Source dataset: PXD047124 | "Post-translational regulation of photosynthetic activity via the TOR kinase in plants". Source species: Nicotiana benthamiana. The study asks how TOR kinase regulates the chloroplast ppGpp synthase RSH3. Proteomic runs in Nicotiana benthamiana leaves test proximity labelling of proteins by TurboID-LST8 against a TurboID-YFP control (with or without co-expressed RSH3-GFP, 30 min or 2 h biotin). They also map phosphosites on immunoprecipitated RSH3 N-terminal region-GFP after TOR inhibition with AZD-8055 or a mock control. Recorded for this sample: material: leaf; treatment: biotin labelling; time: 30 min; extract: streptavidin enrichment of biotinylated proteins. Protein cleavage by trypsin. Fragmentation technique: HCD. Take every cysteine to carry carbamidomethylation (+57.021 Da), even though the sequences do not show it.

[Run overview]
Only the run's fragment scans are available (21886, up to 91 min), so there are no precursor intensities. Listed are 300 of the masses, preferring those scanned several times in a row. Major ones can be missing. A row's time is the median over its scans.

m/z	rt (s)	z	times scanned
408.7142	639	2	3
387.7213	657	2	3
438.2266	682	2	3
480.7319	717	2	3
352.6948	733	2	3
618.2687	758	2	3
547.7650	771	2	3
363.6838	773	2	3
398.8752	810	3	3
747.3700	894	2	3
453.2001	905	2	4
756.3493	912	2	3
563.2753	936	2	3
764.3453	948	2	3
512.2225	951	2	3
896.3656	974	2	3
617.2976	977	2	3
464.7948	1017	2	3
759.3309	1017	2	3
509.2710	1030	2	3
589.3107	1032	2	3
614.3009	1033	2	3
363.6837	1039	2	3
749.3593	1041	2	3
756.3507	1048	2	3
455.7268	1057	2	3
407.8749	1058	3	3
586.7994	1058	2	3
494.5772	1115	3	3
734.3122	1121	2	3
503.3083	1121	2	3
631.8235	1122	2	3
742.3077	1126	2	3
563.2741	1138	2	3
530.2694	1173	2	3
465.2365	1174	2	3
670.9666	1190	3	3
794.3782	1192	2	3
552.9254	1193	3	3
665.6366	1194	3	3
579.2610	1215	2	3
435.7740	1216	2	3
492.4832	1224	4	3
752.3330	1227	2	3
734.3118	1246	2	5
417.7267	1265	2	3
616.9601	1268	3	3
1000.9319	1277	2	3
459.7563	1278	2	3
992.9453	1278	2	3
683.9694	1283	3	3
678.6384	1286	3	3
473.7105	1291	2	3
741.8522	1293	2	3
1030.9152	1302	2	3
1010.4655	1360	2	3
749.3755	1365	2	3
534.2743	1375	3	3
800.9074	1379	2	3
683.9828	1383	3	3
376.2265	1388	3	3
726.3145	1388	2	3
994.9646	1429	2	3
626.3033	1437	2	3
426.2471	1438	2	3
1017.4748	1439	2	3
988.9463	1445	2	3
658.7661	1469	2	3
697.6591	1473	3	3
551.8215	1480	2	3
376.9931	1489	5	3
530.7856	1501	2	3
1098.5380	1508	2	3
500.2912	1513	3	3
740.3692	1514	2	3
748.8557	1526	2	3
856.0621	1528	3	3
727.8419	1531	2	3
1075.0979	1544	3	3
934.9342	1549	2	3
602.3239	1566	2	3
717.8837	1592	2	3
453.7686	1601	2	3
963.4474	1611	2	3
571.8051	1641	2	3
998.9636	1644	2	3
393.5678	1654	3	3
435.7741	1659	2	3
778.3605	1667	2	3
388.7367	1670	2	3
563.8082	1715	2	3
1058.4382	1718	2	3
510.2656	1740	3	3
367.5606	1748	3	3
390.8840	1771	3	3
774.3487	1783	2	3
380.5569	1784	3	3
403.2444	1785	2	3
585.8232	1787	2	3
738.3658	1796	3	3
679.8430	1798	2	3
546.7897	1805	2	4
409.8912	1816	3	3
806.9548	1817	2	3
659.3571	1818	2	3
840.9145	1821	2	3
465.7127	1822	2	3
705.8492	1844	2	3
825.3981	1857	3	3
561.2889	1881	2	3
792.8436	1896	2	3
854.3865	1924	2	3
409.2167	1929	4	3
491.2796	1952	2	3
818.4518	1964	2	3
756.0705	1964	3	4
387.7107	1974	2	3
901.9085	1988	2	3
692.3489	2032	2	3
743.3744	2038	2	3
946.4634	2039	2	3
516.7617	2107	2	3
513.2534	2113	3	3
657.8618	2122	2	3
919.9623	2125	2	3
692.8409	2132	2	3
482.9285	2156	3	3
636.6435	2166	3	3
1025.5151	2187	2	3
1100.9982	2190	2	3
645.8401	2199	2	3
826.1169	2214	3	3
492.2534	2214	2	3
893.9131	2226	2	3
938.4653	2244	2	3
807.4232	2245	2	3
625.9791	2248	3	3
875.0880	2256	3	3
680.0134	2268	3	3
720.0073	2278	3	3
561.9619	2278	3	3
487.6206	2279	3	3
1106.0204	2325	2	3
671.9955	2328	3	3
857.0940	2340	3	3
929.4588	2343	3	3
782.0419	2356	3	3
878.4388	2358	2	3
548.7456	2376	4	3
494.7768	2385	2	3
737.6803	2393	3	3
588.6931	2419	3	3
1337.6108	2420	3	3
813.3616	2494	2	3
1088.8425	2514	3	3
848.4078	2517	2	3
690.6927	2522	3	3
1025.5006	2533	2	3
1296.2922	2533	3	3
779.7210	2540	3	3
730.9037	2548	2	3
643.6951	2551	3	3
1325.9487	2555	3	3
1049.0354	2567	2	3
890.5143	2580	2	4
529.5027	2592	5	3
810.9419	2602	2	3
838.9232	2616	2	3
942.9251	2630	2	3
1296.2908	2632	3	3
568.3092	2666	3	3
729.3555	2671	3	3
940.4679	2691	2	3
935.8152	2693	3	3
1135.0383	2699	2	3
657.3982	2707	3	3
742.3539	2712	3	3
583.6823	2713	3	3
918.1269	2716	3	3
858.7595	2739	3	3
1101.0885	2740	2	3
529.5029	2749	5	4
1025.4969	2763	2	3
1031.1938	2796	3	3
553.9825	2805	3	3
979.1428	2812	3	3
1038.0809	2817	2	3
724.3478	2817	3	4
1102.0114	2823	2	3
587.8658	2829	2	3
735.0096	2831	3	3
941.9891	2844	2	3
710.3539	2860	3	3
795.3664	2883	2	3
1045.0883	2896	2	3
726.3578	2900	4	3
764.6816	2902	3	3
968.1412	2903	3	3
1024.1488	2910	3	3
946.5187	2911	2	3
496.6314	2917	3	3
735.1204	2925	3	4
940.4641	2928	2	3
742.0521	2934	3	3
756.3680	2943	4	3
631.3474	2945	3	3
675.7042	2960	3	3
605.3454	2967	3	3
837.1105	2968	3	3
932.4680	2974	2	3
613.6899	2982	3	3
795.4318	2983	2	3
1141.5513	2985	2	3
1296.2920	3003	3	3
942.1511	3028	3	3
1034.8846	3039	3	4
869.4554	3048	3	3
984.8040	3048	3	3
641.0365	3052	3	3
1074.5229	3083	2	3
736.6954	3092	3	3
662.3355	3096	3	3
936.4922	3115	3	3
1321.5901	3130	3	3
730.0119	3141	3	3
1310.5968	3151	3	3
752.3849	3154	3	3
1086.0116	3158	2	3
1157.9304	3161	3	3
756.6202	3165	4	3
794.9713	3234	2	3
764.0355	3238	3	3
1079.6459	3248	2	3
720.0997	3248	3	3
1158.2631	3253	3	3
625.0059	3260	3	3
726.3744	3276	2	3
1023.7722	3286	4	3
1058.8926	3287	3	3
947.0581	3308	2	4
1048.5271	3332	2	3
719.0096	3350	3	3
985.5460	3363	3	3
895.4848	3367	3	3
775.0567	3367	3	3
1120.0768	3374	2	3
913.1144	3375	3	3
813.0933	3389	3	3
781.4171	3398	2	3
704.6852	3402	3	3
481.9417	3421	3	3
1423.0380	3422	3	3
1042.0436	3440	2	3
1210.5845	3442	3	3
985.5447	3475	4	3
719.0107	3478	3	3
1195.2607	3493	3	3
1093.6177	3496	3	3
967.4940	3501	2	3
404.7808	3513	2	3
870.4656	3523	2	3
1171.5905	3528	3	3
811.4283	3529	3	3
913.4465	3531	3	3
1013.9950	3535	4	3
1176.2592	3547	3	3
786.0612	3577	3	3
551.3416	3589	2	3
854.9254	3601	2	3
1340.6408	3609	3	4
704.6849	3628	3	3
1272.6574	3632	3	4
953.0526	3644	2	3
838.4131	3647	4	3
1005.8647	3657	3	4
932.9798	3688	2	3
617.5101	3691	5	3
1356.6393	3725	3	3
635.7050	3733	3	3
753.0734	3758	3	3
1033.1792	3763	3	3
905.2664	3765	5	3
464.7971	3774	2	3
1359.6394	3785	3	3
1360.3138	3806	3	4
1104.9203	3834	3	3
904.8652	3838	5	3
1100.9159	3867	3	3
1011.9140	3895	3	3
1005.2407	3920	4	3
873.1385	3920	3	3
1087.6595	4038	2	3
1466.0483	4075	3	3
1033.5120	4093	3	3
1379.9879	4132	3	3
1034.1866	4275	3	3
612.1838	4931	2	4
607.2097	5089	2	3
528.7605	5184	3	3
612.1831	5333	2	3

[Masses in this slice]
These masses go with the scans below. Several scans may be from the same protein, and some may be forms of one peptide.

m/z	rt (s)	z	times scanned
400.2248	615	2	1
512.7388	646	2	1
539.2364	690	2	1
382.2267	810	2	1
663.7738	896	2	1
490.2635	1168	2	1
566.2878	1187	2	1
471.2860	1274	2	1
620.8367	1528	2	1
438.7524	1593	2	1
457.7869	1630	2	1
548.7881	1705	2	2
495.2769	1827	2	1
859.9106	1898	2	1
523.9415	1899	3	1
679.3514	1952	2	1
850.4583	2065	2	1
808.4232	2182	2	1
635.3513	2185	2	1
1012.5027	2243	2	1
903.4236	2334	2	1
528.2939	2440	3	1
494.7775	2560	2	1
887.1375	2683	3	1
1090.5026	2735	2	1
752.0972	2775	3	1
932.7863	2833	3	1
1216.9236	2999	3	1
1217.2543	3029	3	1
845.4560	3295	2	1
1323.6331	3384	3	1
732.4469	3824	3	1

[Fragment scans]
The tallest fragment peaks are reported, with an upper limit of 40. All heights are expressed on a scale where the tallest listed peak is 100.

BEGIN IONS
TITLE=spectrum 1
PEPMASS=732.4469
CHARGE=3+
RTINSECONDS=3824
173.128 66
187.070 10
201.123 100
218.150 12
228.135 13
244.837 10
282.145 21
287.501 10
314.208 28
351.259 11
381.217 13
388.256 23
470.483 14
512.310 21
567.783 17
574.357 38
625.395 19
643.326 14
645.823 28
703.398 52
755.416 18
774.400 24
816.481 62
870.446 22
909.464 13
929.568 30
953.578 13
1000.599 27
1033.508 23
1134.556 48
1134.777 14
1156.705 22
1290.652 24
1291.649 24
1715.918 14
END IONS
Peak assignments: 218.150 is y2+ +AK, 388.256 is y4+ +GI, 574.357 is y6+ +SV, 703.398 is y7+ +E, 816.481 is y8+ +L, 929.568 is y9+ +I, 1000.599 is y10+ +A, 1156.705 is y12+ +GV, 201.123 is b2+ +SL, 314.208 is b3+ +I, 512.310 is b5+ +PT, 173.128 is a2+, 228.135 is internal GVA, 625.395 is internal PTTVLI
Proposed sequence: SLIPTTVLITGVAILESVGIAK
Chance of being right: 99%
Also possible: none

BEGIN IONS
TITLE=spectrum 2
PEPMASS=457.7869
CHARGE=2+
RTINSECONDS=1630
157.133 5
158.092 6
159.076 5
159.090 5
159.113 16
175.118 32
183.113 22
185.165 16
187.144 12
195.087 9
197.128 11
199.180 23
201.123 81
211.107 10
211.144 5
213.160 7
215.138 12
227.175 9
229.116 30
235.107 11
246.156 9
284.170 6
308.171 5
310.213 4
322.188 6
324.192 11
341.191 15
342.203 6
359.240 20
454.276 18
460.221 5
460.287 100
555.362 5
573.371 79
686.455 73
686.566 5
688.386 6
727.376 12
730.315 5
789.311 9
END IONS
Peak assignments: 175.118 is y1+ +R, 246.156 is y2+ +A, 359.240 is y3+ +L, 460.287 is y4+ +T, 573.371 is y5+ +L, 686.455 is y6+ +L, 229.116 is b2+ +EV, 342.203 is b3+ +L, 158.092 is y1-NH3+, 555.362 is y5-H2O+, 211.107 is b2-H2O+, 324.192 is b3-H2O+, 201.123 is a2+, 185.165 is internal VL-CO, 187.144 is internal LT-CO, 197.128 is internal LT-H2O, 199.180 is internal LL-CO, 213.160 is internal VL, 215.138 is internal LT, 227.175 is internal LL
Proposed sequence: EVLLTLAR
Chance of being right: 99%
Also possible: none

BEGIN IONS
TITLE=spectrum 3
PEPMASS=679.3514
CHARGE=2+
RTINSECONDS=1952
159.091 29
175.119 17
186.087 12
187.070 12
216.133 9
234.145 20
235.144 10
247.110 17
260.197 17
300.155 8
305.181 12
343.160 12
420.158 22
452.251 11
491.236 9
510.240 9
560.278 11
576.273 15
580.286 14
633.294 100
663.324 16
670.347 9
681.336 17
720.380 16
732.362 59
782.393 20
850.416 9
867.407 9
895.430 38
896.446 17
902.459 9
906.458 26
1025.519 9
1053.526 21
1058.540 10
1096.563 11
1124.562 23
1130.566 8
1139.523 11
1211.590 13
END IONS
Peak assignments: 234.145 is y2+ +SK, 305.181 is y3+ +A, 452.251 is y4+ +F, 510.240 is b5+, 720.380 is b7+ +PL, 906.458 is b8+ +W, 1053.526 is b9+ +F, 1124.562 is b10+ +A, 1211.590 is b11+ +S, 216.133 is y2-H2O+, 1096.563 is a10+, 670.347 is p-H2O++, 159.091 is immonium W
Proposed sequence: [-17.0265]-QGANRPLWFASK
Chance of being right: 99%
Also possible: none

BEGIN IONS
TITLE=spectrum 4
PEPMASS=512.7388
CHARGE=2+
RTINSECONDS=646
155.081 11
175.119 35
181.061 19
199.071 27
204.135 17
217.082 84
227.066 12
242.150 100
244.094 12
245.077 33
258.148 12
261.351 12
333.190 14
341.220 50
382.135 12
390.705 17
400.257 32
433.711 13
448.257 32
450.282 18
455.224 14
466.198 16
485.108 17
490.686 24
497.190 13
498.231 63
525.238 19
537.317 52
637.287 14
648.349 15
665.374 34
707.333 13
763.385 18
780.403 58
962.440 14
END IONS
Peak assignments: 450.282 is y3+ +FRK, 537.317 is y4+ +S, 665.374 is y5+ +Q, 333.190 is y5++, 780.403 is y6+ +D, 390.705 is y6++, 455.224 is y7++ +E, 245.077 is b2+ +DE, 648.349 is y5-NH3+, 763.385 is y6-NH3+, 227.066 is b2-H2O+, 217.082 is a2+
Proposed sequence: DEDQSFRK
Chance of being right: 95%
Also possible: none

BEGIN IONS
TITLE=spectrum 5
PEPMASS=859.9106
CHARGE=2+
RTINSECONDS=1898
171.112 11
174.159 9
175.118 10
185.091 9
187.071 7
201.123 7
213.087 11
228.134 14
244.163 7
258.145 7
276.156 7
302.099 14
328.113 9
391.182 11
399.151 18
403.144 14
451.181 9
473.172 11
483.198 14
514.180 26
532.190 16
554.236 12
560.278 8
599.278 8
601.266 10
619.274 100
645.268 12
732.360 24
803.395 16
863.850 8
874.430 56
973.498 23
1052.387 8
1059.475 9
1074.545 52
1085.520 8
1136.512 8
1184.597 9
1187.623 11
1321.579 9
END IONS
Peak assignments: 276.156 is y2+ +EK, 391.182 is y3+ +D, 619.274 is y5+ +PM, 732.360 is y6+ +L, 803.395 is y7+ +A, 874.430 is y8+ +A, 973.498 is y9+ +V, 1074.545 is y10+ +T, 1187.623 is y11+ +I, 532.190 is b5+, 645.268 is b6+ +I, 258.145 is y2-H2O+, 601.266 is y5-H2O+, 213.087 is b2-H2O+, 328.113 is b3-H2O+, 399.151 is b4-H2O+, 514.180 is b5-H2O+, 171.112 is internal VA, 187.071 is internal DA, 201.123 is internal TV, 302.099 is internal DAD, 403.144 is internal TDAD, 473.172 is internal PMDE
Proposed sequence: ETDADITVAALPMDEK
Chance of being right: 99%
Also possible: none

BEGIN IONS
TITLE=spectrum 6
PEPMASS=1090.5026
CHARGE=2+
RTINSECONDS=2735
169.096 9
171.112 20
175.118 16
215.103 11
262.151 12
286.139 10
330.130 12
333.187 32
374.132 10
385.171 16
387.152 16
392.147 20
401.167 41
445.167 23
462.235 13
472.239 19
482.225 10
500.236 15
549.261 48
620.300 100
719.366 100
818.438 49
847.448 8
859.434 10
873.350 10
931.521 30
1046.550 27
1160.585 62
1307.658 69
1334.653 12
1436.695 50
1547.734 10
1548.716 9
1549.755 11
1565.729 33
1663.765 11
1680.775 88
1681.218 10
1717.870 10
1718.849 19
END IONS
Peak assignments: 175.118 is y1+ +R, 262.151 is y2+ +S, 333.187 is y3+ +A, 462.235 is y4+ +E, 549.261 is y5+ +S, 620.300 is y6+ +A, 719.366 is y7+ +V, 818.438 is y8+ +V, 931.521 is y9+ +L, 1046.550 is y10+ +D, 1160.585 is y11+ +N, 1307.658 is y12+ +F, 1436.695 is y13+ +E, 1565.729 is y14+ +E, 1680.775 is y15+ +D, 171.112 is b2+ +GI, 286.139 is b3+ +D, 401.167 is b4+ +D, 500.236 is b5+ +V, 873.350 is b8+ +DEE, 1547.734 is y14-H2O+, 1548.716 is y14-NH3+, 1663.765 is y15-NH3+, 482.225 is b5-H2O+, 472.239 is a5+, 215.103 is internal DV, 330.130 is internal DDV
Proposed sequence: GIDDVDEEFNDLVVASEASR
Chance of being right: 99%
Also possible: none

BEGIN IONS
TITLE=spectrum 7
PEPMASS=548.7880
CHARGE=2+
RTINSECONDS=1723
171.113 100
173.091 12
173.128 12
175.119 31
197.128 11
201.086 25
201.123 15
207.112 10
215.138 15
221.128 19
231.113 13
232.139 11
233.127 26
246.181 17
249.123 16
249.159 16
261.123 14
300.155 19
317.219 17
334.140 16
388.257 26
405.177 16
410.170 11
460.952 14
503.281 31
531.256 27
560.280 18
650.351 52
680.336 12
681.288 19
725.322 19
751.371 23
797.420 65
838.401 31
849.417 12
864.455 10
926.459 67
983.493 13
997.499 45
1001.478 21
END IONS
Peak assignments: 246.181 is y2+ +VK, 317.219 is y3+ +A, 388.257 is y4+ +A, 503.281 is y5+ +D, 650.351 is y6+ +F, 797.420 is y7+ +F, 926.459 is y8+ +E, 997.499 is y9+ +A, 171.113 is b2+ +VA, 300.155 is b3+ +E, 173.091 is internal AE-CO, 201.086 is internal AE, 334.140 is internal FDA, 405.177 is internal FDAA, 410.170 is internal FFD
Proposed sequence: VAEFFDAAVK
Chance of being right: 99%
Also possible: none

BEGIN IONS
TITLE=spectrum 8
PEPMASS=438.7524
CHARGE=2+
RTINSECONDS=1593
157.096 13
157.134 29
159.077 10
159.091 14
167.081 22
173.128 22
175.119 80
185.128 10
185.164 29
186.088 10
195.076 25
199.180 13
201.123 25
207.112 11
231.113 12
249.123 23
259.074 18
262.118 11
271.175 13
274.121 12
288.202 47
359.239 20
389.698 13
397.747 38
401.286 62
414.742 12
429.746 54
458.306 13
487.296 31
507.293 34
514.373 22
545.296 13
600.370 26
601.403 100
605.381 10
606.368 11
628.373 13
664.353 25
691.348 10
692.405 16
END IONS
Peak assignments: 175.119 is y1+ +R, 288.202 is y2+ +L, 401.286 is y3+ +L, 514.373 is y4+ +L, 601.403 is y5+ +S, 271.175 is y2-NH3+, 259.074 is b2-NH3+, 429.746 is p-H2O++, 173.128 is internal SL-CO, 201.123 is internal SL
Proposed sequence: QM[+15.9949]SLLLR
Chance of being right: 90%
Also possible: none

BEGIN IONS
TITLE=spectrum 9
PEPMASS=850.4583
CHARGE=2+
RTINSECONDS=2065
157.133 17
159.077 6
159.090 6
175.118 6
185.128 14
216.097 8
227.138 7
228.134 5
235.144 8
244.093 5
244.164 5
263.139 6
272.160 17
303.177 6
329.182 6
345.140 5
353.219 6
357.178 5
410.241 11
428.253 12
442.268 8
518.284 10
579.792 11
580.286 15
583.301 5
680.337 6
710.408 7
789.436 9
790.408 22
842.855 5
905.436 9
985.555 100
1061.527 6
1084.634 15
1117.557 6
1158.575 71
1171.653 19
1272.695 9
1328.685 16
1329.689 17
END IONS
Peak assignments: 518.284 is y4+, 789.436 is y7+ +SAL, 985.555 is y9+ +PV, 1084.634 is y10+ +V, 1171.653 is y11+ +S, 1272.695 is y12+ +T, 185.128 is b2+ +AL, 157.133 is a2+, 272.160 is internal SAL, 345.140 is internal ENT, 357.178 is internal LEN
Proposed sequence: ALENTSVPVSALLEEK
Chance of being right: 90%
Also possible: none

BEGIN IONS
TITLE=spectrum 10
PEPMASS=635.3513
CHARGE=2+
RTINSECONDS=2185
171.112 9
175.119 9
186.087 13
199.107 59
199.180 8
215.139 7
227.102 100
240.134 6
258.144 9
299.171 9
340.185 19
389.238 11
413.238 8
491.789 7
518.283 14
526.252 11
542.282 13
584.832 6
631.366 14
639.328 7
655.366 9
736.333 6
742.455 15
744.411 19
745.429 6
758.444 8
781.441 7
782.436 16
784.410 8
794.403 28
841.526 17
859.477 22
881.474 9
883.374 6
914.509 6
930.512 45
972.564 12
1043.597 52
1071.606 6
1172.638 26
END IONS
Peak assignments: 389.238 is y3+ +LEK, 518.283 is y4+ +E, 631.366 is y5+ +I, 859.477 is y7+ +DI, 930.512 is y8+ +A, 1043.597 is y9+ +I, 1172.638 is y10+ +E, 227.102 is b2+ +PE, 340.185 is b3+ +I, 526.252 is b5+ +AD, 639.328 is b6+ +I, 258.144 is y2-H2O+, 199.107 is a2+, 413.238 is internal IADI
Proposed sequence: PEIADIIELEK
Chance of being right: 99%
Also possible: none

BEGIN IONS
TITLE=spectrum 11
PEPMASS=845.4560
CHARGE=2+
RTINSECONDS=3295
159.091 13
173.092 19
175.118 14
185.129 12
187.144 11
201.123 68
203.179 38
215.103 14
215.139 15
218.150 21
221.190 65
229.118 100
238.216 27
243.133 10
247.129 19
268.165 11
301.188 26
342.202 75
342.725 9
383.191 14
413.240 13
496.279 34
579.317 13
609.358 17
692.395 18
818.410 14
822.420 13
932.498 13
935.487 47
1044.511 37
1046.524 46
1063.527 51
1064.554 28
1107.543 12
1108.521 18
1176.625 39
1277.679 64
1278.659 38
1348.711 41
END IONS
Peak assignments: 218.150 is y2+ +AK, 579.317 is y5+ +FDV, 692.395 is y6+ +L, 935.487 is y8+ +QN[+0.9840], 1063.527 is y9+ +Q, 1176.625 is y10+ +I, 1277.679 is y11+ +T, 1348.711 is y12+ +A, 229.118 is b2+ +DL, 342.202 is b3+ +L, 413.240 is b4+ +A, 1046.524 is y9-NH3+, 496.279 is b5-H2O+, 609.358 is b6-H2O+, 201.123 is a2+, 173.092 is internal AT, 185.129 is internal LA, 187.144 is internal TI-CO, 215.103 is internal DV, 215.139 is internal TI
Proposed sequence: DLLATIQQN[+0.9840]LFDVAK
Chance of being right: 70%
Also possible: DLLATIQQ[+0.9840]NLFDVAK (confidence 25%)

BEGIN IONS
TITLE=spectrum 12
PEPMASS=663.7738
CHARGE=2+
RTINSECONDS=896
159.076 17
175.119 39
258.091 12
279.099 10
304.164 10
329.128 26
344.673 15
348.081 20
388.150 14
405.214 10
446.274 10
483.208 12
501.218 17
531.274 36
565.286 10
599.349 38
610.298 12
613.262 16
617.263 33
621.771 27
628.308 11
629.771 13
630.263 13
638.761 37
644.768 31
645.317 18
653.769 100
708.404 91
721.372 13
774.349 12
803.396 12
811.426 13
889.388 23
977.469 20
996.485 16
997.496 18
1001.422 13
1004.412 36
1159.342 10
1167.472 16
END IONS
Peak assignments: 175.119 is y1+ +R, 531.274 is y4+ +PQM, 645.317 is y5+ +N, 774.349 is y6+ +E, 889.388 is y7+ +D, 1004.412 is y8+ +D, 1167.472 is y9+ +Y, 159.076 is b2+ +SA
Proposed sequence: SAYDDENPQMR isolated at M+1
Chance of being right: 99%
Also possible: none

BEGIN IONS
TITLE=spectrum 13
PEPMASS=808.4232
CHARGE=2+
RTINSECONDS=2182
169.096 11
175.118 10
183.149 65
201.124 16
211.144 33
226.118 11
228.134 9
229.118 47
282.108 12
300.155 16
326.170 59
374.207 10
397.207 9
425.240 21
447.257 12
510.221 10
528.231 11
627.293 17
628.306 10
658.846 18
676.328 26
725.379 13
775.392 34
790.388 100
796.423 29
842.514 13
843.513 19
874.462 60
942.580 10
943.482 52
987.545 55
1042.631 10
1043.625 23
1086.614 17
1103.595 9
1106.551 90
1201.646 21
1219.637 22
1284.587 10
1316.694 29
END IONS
Peak assignments: 725.379 is y6+, 796.423 is y7+ +A, 943.482 is y8+ +F, 1219.637 is y10+ +IY, 1316.694 is y11+ +P, 658.846 is y11++, 229.118 is b2+ +ID, 300.155 is b3+ +A, 397.207 is b4+ +P, 1106.551 is b10+, 201.124 is a2+, 374.207 is internal PIY
Proposed sequence: IDAPIYFANTSYIK
Chance of being right: 99%
Also possible: none
Likely co-fragmented peptide: DSPLDVIVVNDSGGVK (2+), giving 447.257 is y5+, 528.231 is b5+, 627.293 is b6+, 676.328 is y7+, 775.392 is y8+, 874.462 is y9+, 987.545 is y10+, 1086.614 is y11+, 1201.646 is y12+

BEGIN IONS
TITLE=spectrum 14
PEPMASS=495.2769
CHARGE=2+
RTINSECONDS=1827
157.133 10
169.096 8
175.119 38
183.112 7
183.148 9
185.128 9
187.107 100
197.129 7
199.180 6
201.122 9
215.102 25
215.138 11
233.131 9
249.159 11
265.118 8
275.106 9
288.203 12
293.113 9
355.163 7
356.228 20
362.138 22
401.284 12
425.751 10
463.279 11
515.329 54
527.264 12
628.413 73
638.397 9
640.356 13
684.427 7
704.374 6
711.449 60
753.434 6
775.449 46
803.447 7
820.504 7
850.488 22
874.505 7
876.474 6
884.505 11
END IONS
Peak assignments: 175.119 is y1+ +R, 288.203 is y2+ +L, 401.284 is y3+ +L, 515.329 is y4+ +N, 628.413 is y5+ +L, 775.449 is y6+ +M[+15.9949], 215.102 is b2+ +DV, 362.138 is b3+ +M[+15.9949], 711.449 is y6-CH4SO+, 187.107 is a2+, 463.279 is p-CH4SO++
Proposed sequence: DVM[+15.9949]LNLLR
Chance of being right: 99%
Also possible: none

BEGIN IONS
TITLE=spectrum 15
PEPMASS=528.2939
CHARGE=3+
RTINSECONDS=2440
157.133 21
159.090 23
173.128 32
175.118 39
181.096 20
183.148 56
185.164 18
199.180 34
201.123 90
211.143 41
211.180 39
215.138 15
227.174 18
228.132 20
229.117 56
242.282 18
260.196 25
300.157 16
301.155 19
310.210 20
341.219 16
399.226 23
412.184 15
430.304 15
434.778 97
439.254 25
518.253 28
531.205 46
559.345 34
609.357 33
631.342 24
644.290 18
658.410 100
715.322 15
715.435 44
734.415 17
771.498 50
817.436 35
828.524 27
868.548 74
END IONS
Peak assignments: 260.196 is y2+ +IK, 430.304 is y4+ +VA, 559.345 is y5+ +E, 658.410 is y6+ +V, 771.498 is y7+ +L, 868.548 is y8+ +P, 434.778 is y8++, 734.415 is y14++, 531.205 is b5+, 644.290 is b6+ +L, 715.322 is b7+ +A, 300.157 is internal EVA, 310.210 is internal PLV, 399.226 is internal VEVA, 439.254 is internal PLVE, 609.357 is internal PLVEVA
Proposed sequence: DSQEALAPLVEVAIK
Chance of being right: 50%
Also possible: DSQEALAPLVEVALK (confidence 50%)

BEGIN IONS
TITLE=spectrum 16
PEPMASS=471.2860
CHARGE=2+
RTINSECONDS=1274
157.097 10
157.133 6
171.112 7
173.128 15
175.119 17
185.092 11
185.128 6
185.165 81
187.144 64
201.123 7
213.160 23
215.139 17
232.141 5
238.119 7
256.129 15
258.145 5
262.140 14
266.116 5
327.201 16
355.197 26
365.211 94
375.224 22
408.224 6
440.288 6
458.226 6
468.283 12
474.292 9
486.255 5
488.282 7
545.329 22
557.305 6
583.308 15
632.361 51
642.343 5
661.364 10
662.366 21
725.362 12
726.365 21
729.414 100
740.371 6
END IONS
Peak assignments: 262.140 is y2+ +DK, 375.224 is y3+ +L, 474.292 is y4+ +V, 545.329 is y5+ +A, 632.361 is y6+ +S, 729.414 is y7+ +P, 365.211 is y7++, 213.160 is b2+ +LV, 468.283 is b5+ +PSA, 185.165 is a2+, 440.288 is a5+, 157.097 is internal PS-CO, 171.112 is internal AV, 185.092 is internal PS, 238.119 is internal PSA-H2O, 256.129 is internal PSA, 258.145 is internal SAV, 355.197 is internal VPSA, 583.308 is internal PSAVLD
Proposed sequence: LVPSAVLDK
Chance of being right: 99%
Also possible: none

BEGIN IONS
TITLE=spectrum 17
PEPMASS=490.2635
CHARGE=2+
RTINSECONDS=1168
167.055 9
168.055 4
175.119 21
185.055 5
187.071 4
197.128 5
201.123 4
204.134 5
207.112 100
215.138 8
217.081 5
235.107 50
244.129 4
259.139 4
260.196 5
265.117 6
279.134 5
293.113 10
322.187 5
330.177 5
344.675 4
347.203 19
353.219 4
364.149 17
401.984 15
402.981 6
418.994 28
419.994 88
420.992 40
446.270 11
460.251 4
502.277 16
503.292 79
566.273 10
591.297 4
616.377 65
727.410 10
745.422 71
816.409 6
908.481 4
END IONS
Peak assignments: 175.119 is y1+ +R, 347.203 is y3+ +AT, 446.270 is y4+ +V, 503.292 is y5+ +G, 616.377 is y6+ +L, 745.422 is y7+ +E, 908.481 is y8+ +Y, 235.107 is b2+ +AY, 364.149 is b3+ +E, 259.139 is y2-NH3+, 330.177 is y3-NH3+, 727.410 is y7-H2O+, 207.112 is a2+, 265.117 is internal YE-CO, 293.113 is internal YE
Proposed sequence: AYELGVATR
Chance of being right: 99%
Also possible: none

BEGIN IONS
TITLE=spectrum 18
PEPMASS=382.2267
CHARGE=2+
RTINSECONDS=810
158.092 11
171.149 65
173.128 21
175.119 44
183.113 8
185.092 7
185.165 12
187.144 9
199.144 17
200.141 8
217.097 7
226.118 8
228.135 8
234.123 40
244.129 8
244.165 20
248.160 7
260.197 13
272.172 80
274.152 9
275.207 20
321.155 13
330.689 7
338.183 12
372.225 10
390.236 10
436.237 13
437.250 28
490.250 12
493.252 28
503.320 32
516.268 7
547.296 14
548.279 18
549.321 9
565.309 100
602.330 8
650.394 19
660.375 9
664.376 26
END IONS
Peak assignments: 175.119 is y1+ +R, 338.183 is y2+ +Y, 437.250 is y3+ +V, 664.376 is y6+ +GAV, 228.135 is b3+ +VGA, 158.092 is y1-NH3+, 321.155 is y2-NH3+, 200.141 is a3+
Proposed sequence: VGAVVYR
Chance of being right: 95%
Also possible: none

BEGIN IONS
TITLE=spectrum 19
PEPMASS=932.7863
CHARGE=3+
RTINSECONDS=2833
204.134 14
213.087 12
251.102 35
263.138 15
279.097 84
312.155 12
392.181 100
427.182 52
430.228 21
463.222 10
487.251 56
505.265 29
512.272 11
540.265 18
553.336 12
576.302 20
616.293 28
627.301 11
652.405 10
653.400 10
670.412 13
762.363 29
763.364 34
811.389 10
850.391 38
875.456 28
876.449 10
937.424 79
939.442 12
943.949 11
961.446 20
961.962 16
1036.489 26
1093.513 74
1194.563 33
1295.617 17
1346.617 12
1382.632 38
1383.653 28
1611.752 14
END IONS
Peak assignments: 204.134 is y2+ +GK, 430.228 is y4+ +PE, 487.251 is y5+ +G, 616.293 is y6+ +E, 763.364 is y7+ +F, 850.391 is y8+ +S, 937.424 is y9+ +S, 1036.489 is y10+ +V, 1093.513 is y11+ +G, 1194.563 is y12+ +T, 1295.617 is y13+ +T, 1382.632 is y14+ +S, 961.446 is y19++, 279.097 is b2+ +DY, 392.181 is b3+ +L, 505.265 is b4+ +I, 576.302 is b5+ +A, 762.363 is b7+ +EG, 875.456 is b8+ +L, 251.102 is a2+, 213.087 is internal PD, 312.155 is internal PDV, 427.182 is internal PDVD, 540.265 is internal PDVDI, 627.301 is internal PDVDIS
Proposed sequence: DYLIAEGLPDVDISTTGVSSFEGPEGK
Chance of being right: 99%
Also possible: none

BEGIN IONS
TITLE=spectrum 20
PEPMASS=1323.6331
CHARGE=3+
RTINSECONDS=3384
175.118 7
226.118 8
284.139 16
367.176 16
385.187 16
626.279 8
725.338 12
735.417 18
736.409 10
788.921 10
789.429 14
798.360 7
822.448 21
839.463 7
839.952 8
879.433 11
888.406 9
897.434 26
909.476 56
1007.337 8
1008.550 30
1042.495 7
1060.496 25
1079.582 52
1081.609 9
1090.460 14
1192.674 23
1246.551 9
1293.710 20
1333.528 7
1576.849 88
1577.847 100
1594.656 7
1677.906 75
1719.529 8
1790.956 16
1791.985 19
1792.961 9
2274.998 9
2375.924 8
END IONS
Peak assignments: 175.118 is y1+ +R, 735.417 is y6+, 822.448 is y7+ +S, 909.476 is y8+ +S, 1008.550 is y9+ +V, 1079.582 is y10+ +A, 1192.674 is y11+ +I, 1293.710 is y12+ +T, 1576.849 is y14+ +PW, 788.921 is y14++, 1677.906 is y15+ +T, 839.463 is y15++, 1790.956 is y16+ +I, 798.360 is b9+, 897.434 is b10+ +V, 1060.496 is b11+ +Y, 1246.551 is b13+ +GE, 879.433 is b10-H2O+, 1042.495 is b11-H2O+, 2274.998 is b22-NH3+, 226.118 is internal PAG, 284.139 is internal PW, 367.176 is internal TPW-H2O, 385.187 is internal TPW, 789.429 is y14++ 13C, 1577.847 is y14+ 13C
Proposed sequence: ATPAGGVEDVYGEDCATEDQLITPWTIAVSSGYNLLR
Chance of being right: 90%
Also possible: none

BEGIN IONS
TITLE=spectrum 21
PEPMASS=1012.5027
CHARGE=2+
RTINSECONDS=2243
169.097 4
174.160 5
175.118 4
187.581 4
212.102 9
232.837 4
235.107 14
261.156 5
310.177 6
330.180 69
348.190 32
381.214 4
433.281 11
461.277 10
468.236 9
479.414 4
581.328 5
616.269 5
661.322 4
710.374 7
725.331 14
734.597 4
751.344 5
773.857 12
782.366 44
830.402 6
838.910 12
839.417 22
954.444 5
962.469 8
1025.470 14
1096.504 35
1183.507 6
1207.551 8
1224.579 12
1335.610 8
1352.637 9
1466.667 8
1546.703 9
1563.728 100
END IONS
Peak assignments: 310.177 is y2+ +YK, 381.214 is y3+ +A, 581.328 is y5+ +LS, 710.374 is y6+ +E, 839.417 is y7+ +E, 954.444 is y8+ +D, 1025.470 is y9+ +A, 1096.504 is y10+ +A, 1224.579 is y11+ +Q, 1352.637 is y12+ +Q, 1466.667 is y13+ +N, 1563.728 is y14+ +P, 782.366 is y14++, 838.910 is y15++ +L, 235.107 is b2+ +FS, 348.190 is b3+ +L, 461.277 is b4+ +L, 1207.551 is y11-NH3+, 1335.610 is y12-NH3+, 725.331 is y13-NH3++, 1546.703 is y14-NH3+, 773.857 is y14-NH3++, 830.402 is y15-NH3++, 330.180 is b3-H2O+, 433.281 is a4+, 212.102 is internal PN
Proposed sequence: FSLLPNQQAADEELSAYK
Chance of being right: 99%
Also possible: none

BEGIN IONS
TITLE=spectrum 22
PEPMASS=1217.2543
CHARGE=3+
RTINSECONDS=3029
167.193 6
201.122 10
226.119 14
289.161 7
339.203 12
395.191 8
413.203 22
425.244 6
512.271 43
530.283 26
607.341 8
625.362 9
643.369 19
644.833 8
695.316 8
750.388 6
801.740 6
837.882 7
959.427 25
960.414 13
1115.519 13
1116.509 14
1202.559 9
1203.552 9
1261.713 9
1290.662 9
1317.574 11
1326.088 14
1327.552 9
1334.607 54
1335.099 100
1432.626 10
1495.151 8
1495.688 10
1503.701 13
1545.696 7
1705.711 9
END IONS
Peak assignments: 289.161 is y3+ +GGR, 695.316 is y6+ +NEY, 959.427 is y8+ +YT, 1115.519 is y10+ +GV, 1202.559 is y11+ +S, 1317.574 is y12+ +N[+0.9840], 1545.696 is y14+ +ID, 1705.711 is y15+ +C, 1335.099 is y24++, 530.283 is b5+, 643.369 is b6+ +I, 1326.088 is y24-H2O++, 1495.688 is y27-NH3++, 413.203 is b4-H2O+, 512.271 is b5-H2O+, 625.362 is b6-H2O+, 201.122 is a2+, 226.119 is internal PQ, 339.203 is internal IPQ, 1203.552 is y11+ 13C
Proposed sequence: DITTVIPQIPPDNANIIECIDN[+0.9840]SGVYTNEYGGR
Chance of being right: 75%
Also possible: DITTVIPQIPPDNANIIECIDNSGVYTNEYGGR isolated at M+1 (confidence 10%)

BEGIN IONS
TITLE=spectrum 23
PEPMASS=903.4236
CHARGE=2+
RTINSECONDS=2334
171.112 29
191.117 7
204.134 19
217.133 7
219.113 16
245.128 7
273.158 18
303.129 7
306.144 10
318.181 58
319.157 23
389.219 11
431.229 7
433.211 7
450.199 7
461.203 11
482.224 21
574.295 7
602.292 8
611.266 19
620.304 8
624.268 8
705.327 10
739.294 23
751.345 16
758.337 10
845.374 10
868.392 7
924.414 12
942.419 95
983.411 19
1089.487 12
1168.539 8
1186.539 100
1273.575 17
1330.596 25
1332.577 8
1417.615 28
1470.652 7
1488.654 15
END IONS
Peak assignments: 204.134 is y2+ +GK, 319.157 is y3+ +N[+0.9840], 482.224 is y4+ +Y, 611.266 is y5+ +E, 758.337 is y6+ +F, 845.374 is y7+ +S, 942.419 is y8+ +P, 1089.487 is y9+ +F, 1186.539 is y10+ +P, 1273.575 is y11+ +S, 1330.596 is y12+ +G, 1417.615 is y13+ +S, 1488.654 is y14+ +A, 171.112 is b2+ +AV, 318.181 is b3+ +F, 389.219 is b4+ +A, 620.304 is b7+ +SGS, 924.414 is y8-H2O+, 1168.539 is y10-H2O+, 1470.652 is y14-H2O+, 602.292 is b7-H2O+, 191.117 is internal FA-CO, 217.133 is internal PF-CO, 219.113 is internal FA, 245.128 is internal PF, 303.129 is internal ASGS, 306.144 is internal FAS, 461.203 is internal PSFE, 624.268 is internal PSFEY, 705.327 is internal PFPSFE, 739.294 is internal PSFEYN[+0.9840]
Proposed sequence: AVFASGSPFPSFEYN[+0.9840]GK
Chance of being right: 99%
Also possible: none

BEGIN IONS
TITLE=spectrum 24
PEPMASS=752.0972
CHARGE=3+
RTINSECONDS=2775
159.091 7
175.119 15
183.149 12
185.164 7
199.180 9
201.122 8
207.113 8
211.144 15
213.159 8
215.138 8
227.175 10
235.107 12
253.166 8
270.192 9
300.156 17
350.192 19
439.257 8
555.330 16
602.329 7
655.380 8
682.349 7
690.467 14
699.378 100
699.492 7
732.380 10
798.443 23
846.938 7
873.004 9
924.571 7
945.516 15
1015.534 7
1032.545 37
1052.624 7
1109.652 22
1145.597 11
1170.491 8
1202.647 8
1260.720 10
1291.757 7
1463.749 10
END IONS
Peak assignments: 175.119 is y1+ +R, 602.329 is y5+, 699.378 is y6+ +P, 350.192 is y6++, 798.443 is y7+ +V, 945.516 is y8+ +F, 1032.545 is y9+ +S, 1202.647 is y11+ +GI, 270.192 is b2+ +IR, 690.467 is b6+, 924.571 is b8+ +SF, 1052.624 is b9+ +Q, 1109.652 is b10+ +G, 555.330 is b10++, 655.380 is b12++ +IS, 682.349 is y6-NH3+, 1015.534 is y9-NH3+, 253.166 is b2-NH3+, 1291.757 is b12-H2O+, 183.149 is internal PL-CO, 199.180 is internal LI-CO, 201.122 is internal IS, 207.113 is internal SF-CO, 211.144 is internal PL, 227.175 is internal LI, 235.107 is internal SF
Proposed sequence: IRPPLISFQGISFVPGQIER
Chance of being right: 99%
Also possible: none

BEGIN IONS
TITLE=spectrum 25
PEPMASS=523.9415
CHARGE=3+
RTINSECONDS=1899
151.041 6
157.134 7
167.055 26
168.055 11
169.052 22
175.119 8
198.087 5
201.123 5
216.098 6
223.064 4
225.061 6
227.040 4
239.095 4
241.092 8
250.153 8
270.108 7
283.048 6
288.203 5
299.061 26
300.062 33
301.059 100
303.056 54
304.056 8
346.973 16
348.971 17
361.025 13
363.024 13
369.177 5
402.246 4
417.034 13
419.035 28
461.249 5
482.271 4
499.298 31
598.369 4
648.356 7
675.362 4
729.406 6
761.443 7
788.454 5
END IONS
Peak assignments: 175.119 is y1+ +R, 288.203 is y2+ +I, 402.246 is y4+ +GG, 499.298 is y5+ +P, 250.153 is y5++, 598.369 is y6+ +V, 729.406 is y7+ +M, 216.098 is b2+ +NT, 482.271 is y5-NH3+, 198.087 is b2-H2O+
Proposed sequence: NTVPGDVSAMVPGGIR
Chance of being right: 90%
Also possible: none

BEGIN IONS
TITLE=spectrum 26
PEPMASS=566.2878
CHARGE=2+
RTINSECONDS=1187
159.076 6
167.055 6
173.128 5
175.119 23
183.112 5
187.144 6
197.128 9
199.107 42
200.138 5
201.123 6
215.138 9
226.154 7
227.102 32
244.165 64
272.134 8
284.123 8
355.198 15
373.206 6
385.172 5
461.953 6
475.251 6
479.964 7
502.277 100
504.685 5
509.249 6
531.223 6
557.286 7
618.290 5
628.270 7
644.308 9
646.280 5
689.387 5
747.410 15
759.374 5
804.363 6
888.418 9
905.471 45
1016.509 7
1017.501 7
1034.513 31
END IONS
Peak assignments: 244.165 is y2+ +PK, 373.206 is y3+ +E, 747.410 is y7+, 905.471 is y9+ +GT, 1034.513 is y10+ +E, 227.102 is b2+ +PE, 284.123 is b3+ +G, 385.172 is b4+ +T, 646.280 is b7+ +GGF, 759.374 is b8+ +I, 888.418 is b9+ +E, 226.154 is y2-H2O+, 355.198 is y3-H2O+, 1016.509 is y10-H2O+, 1017.501 is y10-NH3+, 509.249 is y10-NH3++, 628.270 is b7-H2O+, 199.107 is a2+, 618.290 is a7+, 557.286 is p-H2O++, 159.076 is internal GT
Proposed sequence: PEGTGGFIEPK
Chance of being right: 99%
Also possible: none

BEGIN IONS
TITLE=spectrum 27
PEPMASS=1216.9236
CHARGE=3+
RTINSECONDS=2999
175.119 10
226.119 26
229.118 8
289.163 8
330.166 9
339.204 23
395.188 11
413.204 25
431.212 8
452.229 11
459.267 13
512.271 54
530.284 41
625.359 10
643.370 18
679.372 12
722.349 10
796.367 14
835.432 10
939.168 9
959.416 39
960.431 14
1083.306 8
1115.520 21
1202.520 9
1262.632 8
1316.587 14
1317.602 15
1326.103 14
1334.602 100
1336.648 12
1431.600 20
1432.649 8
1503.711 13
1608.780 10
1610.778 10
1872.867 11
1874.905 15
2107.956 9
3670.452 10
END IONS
Peak assignments: 175.119 is y1+ +R, 289.163 is y3+ +GG, 452.229 is y4+ +Y, 796.367 is y7+ +TNE, 959.416 is y8+ +Y, 1115.520 is y10+ +GV, 1202.520 is y11+ +S, 1316.587 is y12+ +N, 1431.600 is y13+ +D, 1334.602 is y24++, 1503.711 is y27++ +PQI, 229.118 is b2+ +DI, 330.166 is b3+ +T, 431.212 is b4+ +T, 530.284 is b5+ +V, 643.370 is b6+ +I, 1326.103 is y24-NH3++, 413.204 is b4-H2O+, 512.271 is b5-H2O+, 625.359 is b6-H2O+, 226.119 is internal PQ, 339.204 is internal IPQ, 1317.602 is y12+ 13C
Proposed sequence: DITTVIPQIPPDNANIIECIDNSGVYTNEYGGR
Chance of being right: 90%
Also possible: none

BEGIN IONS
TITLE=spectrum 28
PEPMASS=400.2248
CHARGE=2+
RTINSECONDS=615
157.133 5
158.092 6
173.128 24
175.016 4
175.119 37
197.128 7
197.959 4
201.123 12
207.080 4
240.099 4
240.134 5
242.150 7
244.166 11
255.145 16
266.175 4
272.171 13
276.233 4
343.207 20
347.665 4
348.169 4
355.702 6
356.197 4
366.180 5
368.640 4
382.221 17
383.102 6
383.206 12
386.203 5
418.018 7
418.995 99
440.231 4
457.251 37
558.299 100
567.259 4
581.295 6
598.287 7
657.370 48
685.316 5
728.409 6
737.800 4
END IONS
Peak assignments: 175.119 is y1+ +R, 272.171 is y2+ +P, 343.207 is y3+ +A, 457.251 is y4+ +N, 558.299 is y5+ +T, 657.370 is y6+ +V, 728.409 is y7+ +A, 242.150 is b3+ +AAV, 158.092 is y1-NH3+, 255.145 is y2-NH3+, 440.231 is y4-NH3+, 355.702 is y7-H2O++, 356.197 is y7-NH3++, 173.128 is internal VT-CO, 201.123 is internal VT, 386.203 is internal AVTN
Proposed sequence: AAVTNAPR
Chance of being right: 99%
Also possible: none

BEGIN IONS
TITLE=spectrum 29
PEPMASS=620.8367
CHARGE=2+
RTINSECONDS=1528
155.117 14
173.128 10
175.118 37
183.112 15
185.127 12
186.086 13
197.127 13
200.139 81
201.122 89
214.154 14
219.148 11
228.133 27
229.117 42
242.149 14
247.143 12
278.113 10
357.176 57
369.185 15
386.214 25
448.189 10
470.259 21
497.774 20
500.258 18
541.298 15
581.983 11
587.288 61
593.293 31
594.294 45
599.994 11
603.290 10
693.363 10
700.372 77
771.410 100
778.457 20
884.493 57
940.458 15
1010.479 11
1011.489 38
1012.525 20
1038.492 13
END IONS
Peak assignments: 175.118 is y1+ +R, 386.214 is y3+ +PN, 500.258 is y4+ +N, 587.288 is y5+ +S, 700.372 is y6+ +I, 771.410 is y7+ +A, 884.493 is y8+ +L, 229.117 is b2+ +DI, 357.176 is b3+ +Q, 470.259 is b4+ +L, 541.298 is b5+ +A, 369.185 is y3-NH3+, 497.774 is y9-H2O++, 201.122 is a2+, 185.127 is internal LA, 214.154 is internal IQ-CO, 242.149 is internal IQ
Proposed sequence: DIQLAISNPNR
Chance of being right: 99%
Also possible: none

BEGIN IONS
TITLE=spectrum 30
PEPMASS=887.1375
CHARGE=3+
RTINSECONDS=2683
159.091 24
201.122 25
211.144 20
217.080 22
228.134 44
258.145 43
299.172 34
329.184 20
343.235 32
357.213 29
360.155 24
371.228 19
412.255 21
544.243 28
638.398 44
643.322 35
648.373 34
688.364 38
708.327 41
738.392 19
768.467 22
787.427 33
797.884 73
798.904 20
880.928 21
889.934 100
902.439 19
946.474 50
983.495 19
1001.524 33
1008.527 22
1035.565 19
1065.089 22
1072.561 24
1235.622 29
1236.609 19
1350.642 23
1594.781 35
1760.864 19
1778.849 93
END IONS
Peak assignments: 688.364 is y6+, 787.427 is y7+ +V, 1001.524 is y9+ +DV, 1072.561 is y10+ +A, 1235.622 is y11+ +Y, 1350.642 is y12+ +D, 1594.781 is y14+ +PF, 797.884 is y14++, 1778.849 is y16+ +PS, 889.934 is y16++, 946.474 is y17++ +I, 201.122 is b2+ +IS, 258.145 is b3+ +G, 371.228 is b4+ +L, 768.467 is b9+, 1760.864 is y16-H2O+, 880.928 is y16-H2O++, 343.235 is a4+, 211.144 is internal IP, 228.134 is internal AGV, 299.172 is internal VAAG, 357.213 is internal SGLV, 360.155 is internal PFD, 544.243 is internal PSPFD
Proposed sequence: ISGLVAAGVIPSPFDYADVVTTTTHK
Chance of being right: 90%
Also possible: none

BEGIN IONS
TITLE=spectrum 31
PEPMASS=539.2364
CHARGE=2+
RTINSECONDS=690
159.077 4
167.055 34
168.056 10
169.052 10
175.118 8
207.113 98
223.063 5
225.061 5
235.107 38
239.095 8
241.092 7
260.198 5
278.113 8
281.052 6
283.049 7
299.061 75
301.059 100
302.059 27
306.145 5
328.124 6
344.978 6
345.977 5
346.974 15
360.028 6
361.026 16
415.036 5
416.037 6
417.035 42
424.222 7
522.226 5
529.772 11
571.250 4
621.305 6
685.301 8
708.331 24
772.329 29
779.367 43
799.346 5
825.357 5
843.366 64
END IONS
Peak assignments: 424.222 is y4+, 571.250 is y5+ +M[+15.9949], 685.301 is y6+ +N, 772.329 is y7+ +S, 843.366 is y8+ +A, 235.107 is b2+ +AY, 306.145 is b3+ +A, 708.331 is y7-CH4SO+, 779.367 is y8-CH4SO+, 825.357 is y8-H2O+, 207.113 is a2+, 278.113 is internal GGY
Proposed sequence: AYASNM[+15.9949]GGYK
Chance of being right: 99%
Also possible: none

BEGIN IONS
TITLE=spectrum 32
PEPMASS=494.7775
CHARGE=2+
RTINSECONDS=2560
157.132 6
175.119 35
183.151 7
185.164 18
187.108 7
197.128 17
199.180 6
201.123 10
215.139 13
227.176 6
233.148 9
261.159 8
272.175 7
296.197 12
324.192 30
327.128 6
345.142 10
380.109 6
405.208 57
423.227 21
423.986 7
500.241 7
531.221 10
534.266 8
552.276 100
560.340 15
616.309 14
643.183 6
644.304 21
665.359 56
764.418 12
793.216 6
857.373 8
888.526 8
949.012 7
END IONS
Peak assignments: 175.119 is y1+ +R, 405.208 is y3+ +TE, 552.276 is y4+ +F, 665.359 is y5+ +L, 324.192 is b3+ +[-17.0265]-QLV, 534.266 is y4-H2O+, 197.128 is a2+, 296.197 is a3+, 261.159 is internal LF
Proposed sequence: [-17.0265]-QLVLFTER
Chance of being right: 99%
Also possible: none

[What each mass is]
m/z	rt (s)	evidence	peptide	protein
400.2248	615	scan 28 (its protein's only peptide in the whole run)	AAVTNAPR	Haloacid dehalogenase-like hydrolase domain-containing protein Sgpp (A0A1U7Y5B2) (rests on one peptide)
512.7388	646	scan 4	DEDQSFRK	cyc07
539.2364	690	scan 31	AYASNM[+15.9949]GGYK	Glucose-1-phosphate adenylyltransferase (A0A1U7W2P2)
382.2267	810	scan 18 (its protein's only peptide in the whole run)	VGAVVYR	Uncharacterized protein LOC104233990 (A0A1U7XH33) (rests on one peptide)
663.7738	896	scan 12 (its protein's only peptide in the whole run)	SAYDDENPQMR isolated at M+1	Potassium transporter (A0A1U7VTG5) (rests on one peptide)
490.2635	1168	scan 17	AYELGVATR	Malic enzyme (A0A1U7WMN8)
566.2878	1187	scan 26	PEGTGGFIEPK	Chlorophyll a-b binding protein, chloroplastic (A0A1U7WVM3)
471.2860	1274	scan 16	LVPSAVLDK	Tripeptidyl-peptidase 2 (A0A1U7Y430)
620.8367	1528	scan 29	DIQLAISNPNR	Sulfate transporter 4.1, chloroplastic-like (A0A1U7WMG2)
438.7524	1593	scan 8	QM[+15.9949]SLLLR	atpA
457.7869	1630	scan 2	EVLLTLAR	Sulfate transporter 4.1, chloroplastic-like (A0A1U7WMG2)
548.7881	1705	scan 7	VAEFFDAAVK	Serine hydroxymethyltransferase (A0A1U7YG19)
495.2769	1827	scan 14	DVM[+15.9949]LNLLR	Glucose-1-phosphate adenylyltransferase (A0A1U7W2P2)
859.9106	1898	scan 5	ETDADITVAALPMDEK	Glucose-1-phosphate adenylyltransferase (A0A1U7W2P2)
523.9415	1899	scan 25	NTVPGDVSAMVPGGIR	Serine hydroxymethyltransferase (A0A1U7YG19)
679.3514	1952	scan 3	[-17.0265]-QGANRPLWFASK	Chlorophyll a-b binding protein, chloroplastic (A0A1U7WVM3)
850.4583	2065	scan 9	ALENTSVPVSALLEEK	Tripeptidyl-peptidase 2 (A0A1U7Y430)
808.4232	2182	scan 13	IDAPIYFANTSYIK	Sulfate transporter 4.1, chloroplastic-like (A0A1U7WMG2)
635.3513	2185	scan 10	PEIADIIELEK	Serine hydroxymethyltransferase (A0A1U7YG19)
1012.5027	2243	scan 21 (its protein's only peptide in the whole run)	FSLLPNQQAADEELSAYK	Potassium transporter (A0A1U7VTG5) (rests on one peptide)
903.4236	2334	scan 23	AVFASGSPFPSFEYN[+0.9840]GK	Malic enzyme (A0A1U7WMN8)
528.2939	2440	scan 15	DSQEALAPLVEVAIK (I or L uncertain)	phosphoglucomutase (alpha-D-glucose-1,6-bisphosphate-dependent) (A0A1U7W8A7)
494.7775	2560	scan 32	[-17.0265]-QLVLFTER	Tripeptidyl-peptidase 2 (A0A1U7Y430)
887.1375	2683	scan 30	ISGLVAAGVIPSPFDYADVVTTTTHK	Serine hydroxymethyltransferase (A0A1U7YG19)
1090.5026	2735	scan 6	GIDDVDEEFNDLVVASEASR	Sugar carrier protein C-like (A0A1U7XVK1)
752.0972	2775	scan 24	IRPPLISFQGISFVPGQIER	Tripeptidyl-peptidase 2 (A0A1U7Y430)
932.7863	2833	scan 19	DYLIAEGLPDVDISTTGVSSFEGPEGK	a variant or close relative of phosphoglucomutase (alpha-D-glucose-1,6-bisphosphate-dependent) (A0A1U7W8A7)
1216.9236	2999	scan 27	DITTVIPQIPPDNANIIECIDNSGVYTNEYGGR	DSG1 of Homo sapiens, a contaminant
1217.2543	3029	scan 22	DITTVIPQIPPDNANIIECIDN[+0.9840]SGVYTNEYGGR (uncertain)	DSG1 of Homo sapiens, a contaminant
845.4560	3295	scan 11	DLLATIQQN[+0.9840]LFDVAK (site uncertain)	proline--tRNA ligase (A0A1U7WCD8)
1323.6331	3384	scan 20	ATPAGGVEDVYGEDCATEDQLITPWTIAVSSGYNLLR	Malic enzyme (A0A1U7WMN8)
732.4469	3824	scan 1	SLIPTTVLITGVAILESVGIAK	Sulfate transporter 4.1, chloroplastic-like (A0A1U7WMG2)

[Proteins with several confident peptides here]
- Scans 1, 2, 13 and 29: 4 peptides of Sulfate transporter 4.1, chloroplastic-like (LOC104227828, A0A1U7WMG2, Nicotiana sylvestris). These scans cover residues 336-357, 537-550 and 605-623 of its 712 residues.
- Scans 3 and 26: 2 peptides of Chlorophyll a-b binding protein, chloroplastic (LOC104232431, A0A1U7WVM3, Nicotiana sylvestris). These scans cover residues 49-60 and 84-94 of its 273 residues.
- Scans 5, 14 and 31: 3 peptides of Glucose-1-phosphate adenylyltransferase (LOC104219530, A0A1U7W2P2, Nicotiana sylvestris). These scans cover residues 157-166, 230-245 and 307-314 of its 520 residues.
- Scans 7, 10, 25 and 30: 4 peptides of Serine hydroxymethyltransferase (LOC104246713, A0A1U7YG19, Nicotiana sylvestris). These scans cover residues 61-71, 262-287, 416-431 and 450-459 of its 518 residues.
- Scans 9, 16, 24 and 32: 4 peptides of Tripeptidyl-peptidase 2 (LOC104243251, A0A1U7Y430, Nicotiana sylvestris). These scans cover residues 555-570, 730-749, 874-882 and 994-1001 of its 1354 residues.
- Scans 12 and 21: 2 peptides of Potassium transporter (LOC104221752, A0A1U7VTG5, Nicotiana sylvestris). These scans cover residues 146-163 and 718-728 of its 818 residues.
- Scans 15 and 19: 2 peptides of phosphoglucomutase (alpha-D-glucose-1,6-bisphosphate-dependent) (LOC104221526, A0A1U7W8A7, Nicotiana sylvestris) or of its close relatives.
- Scans 17, 20 and 23: 3 peptides of Malic enzyme (LOC104228983, A0A1U7WMN8, Nicotiana sylvestris). These scans cover residues 21-57, 467-483 and 559-567 of its 591 residues.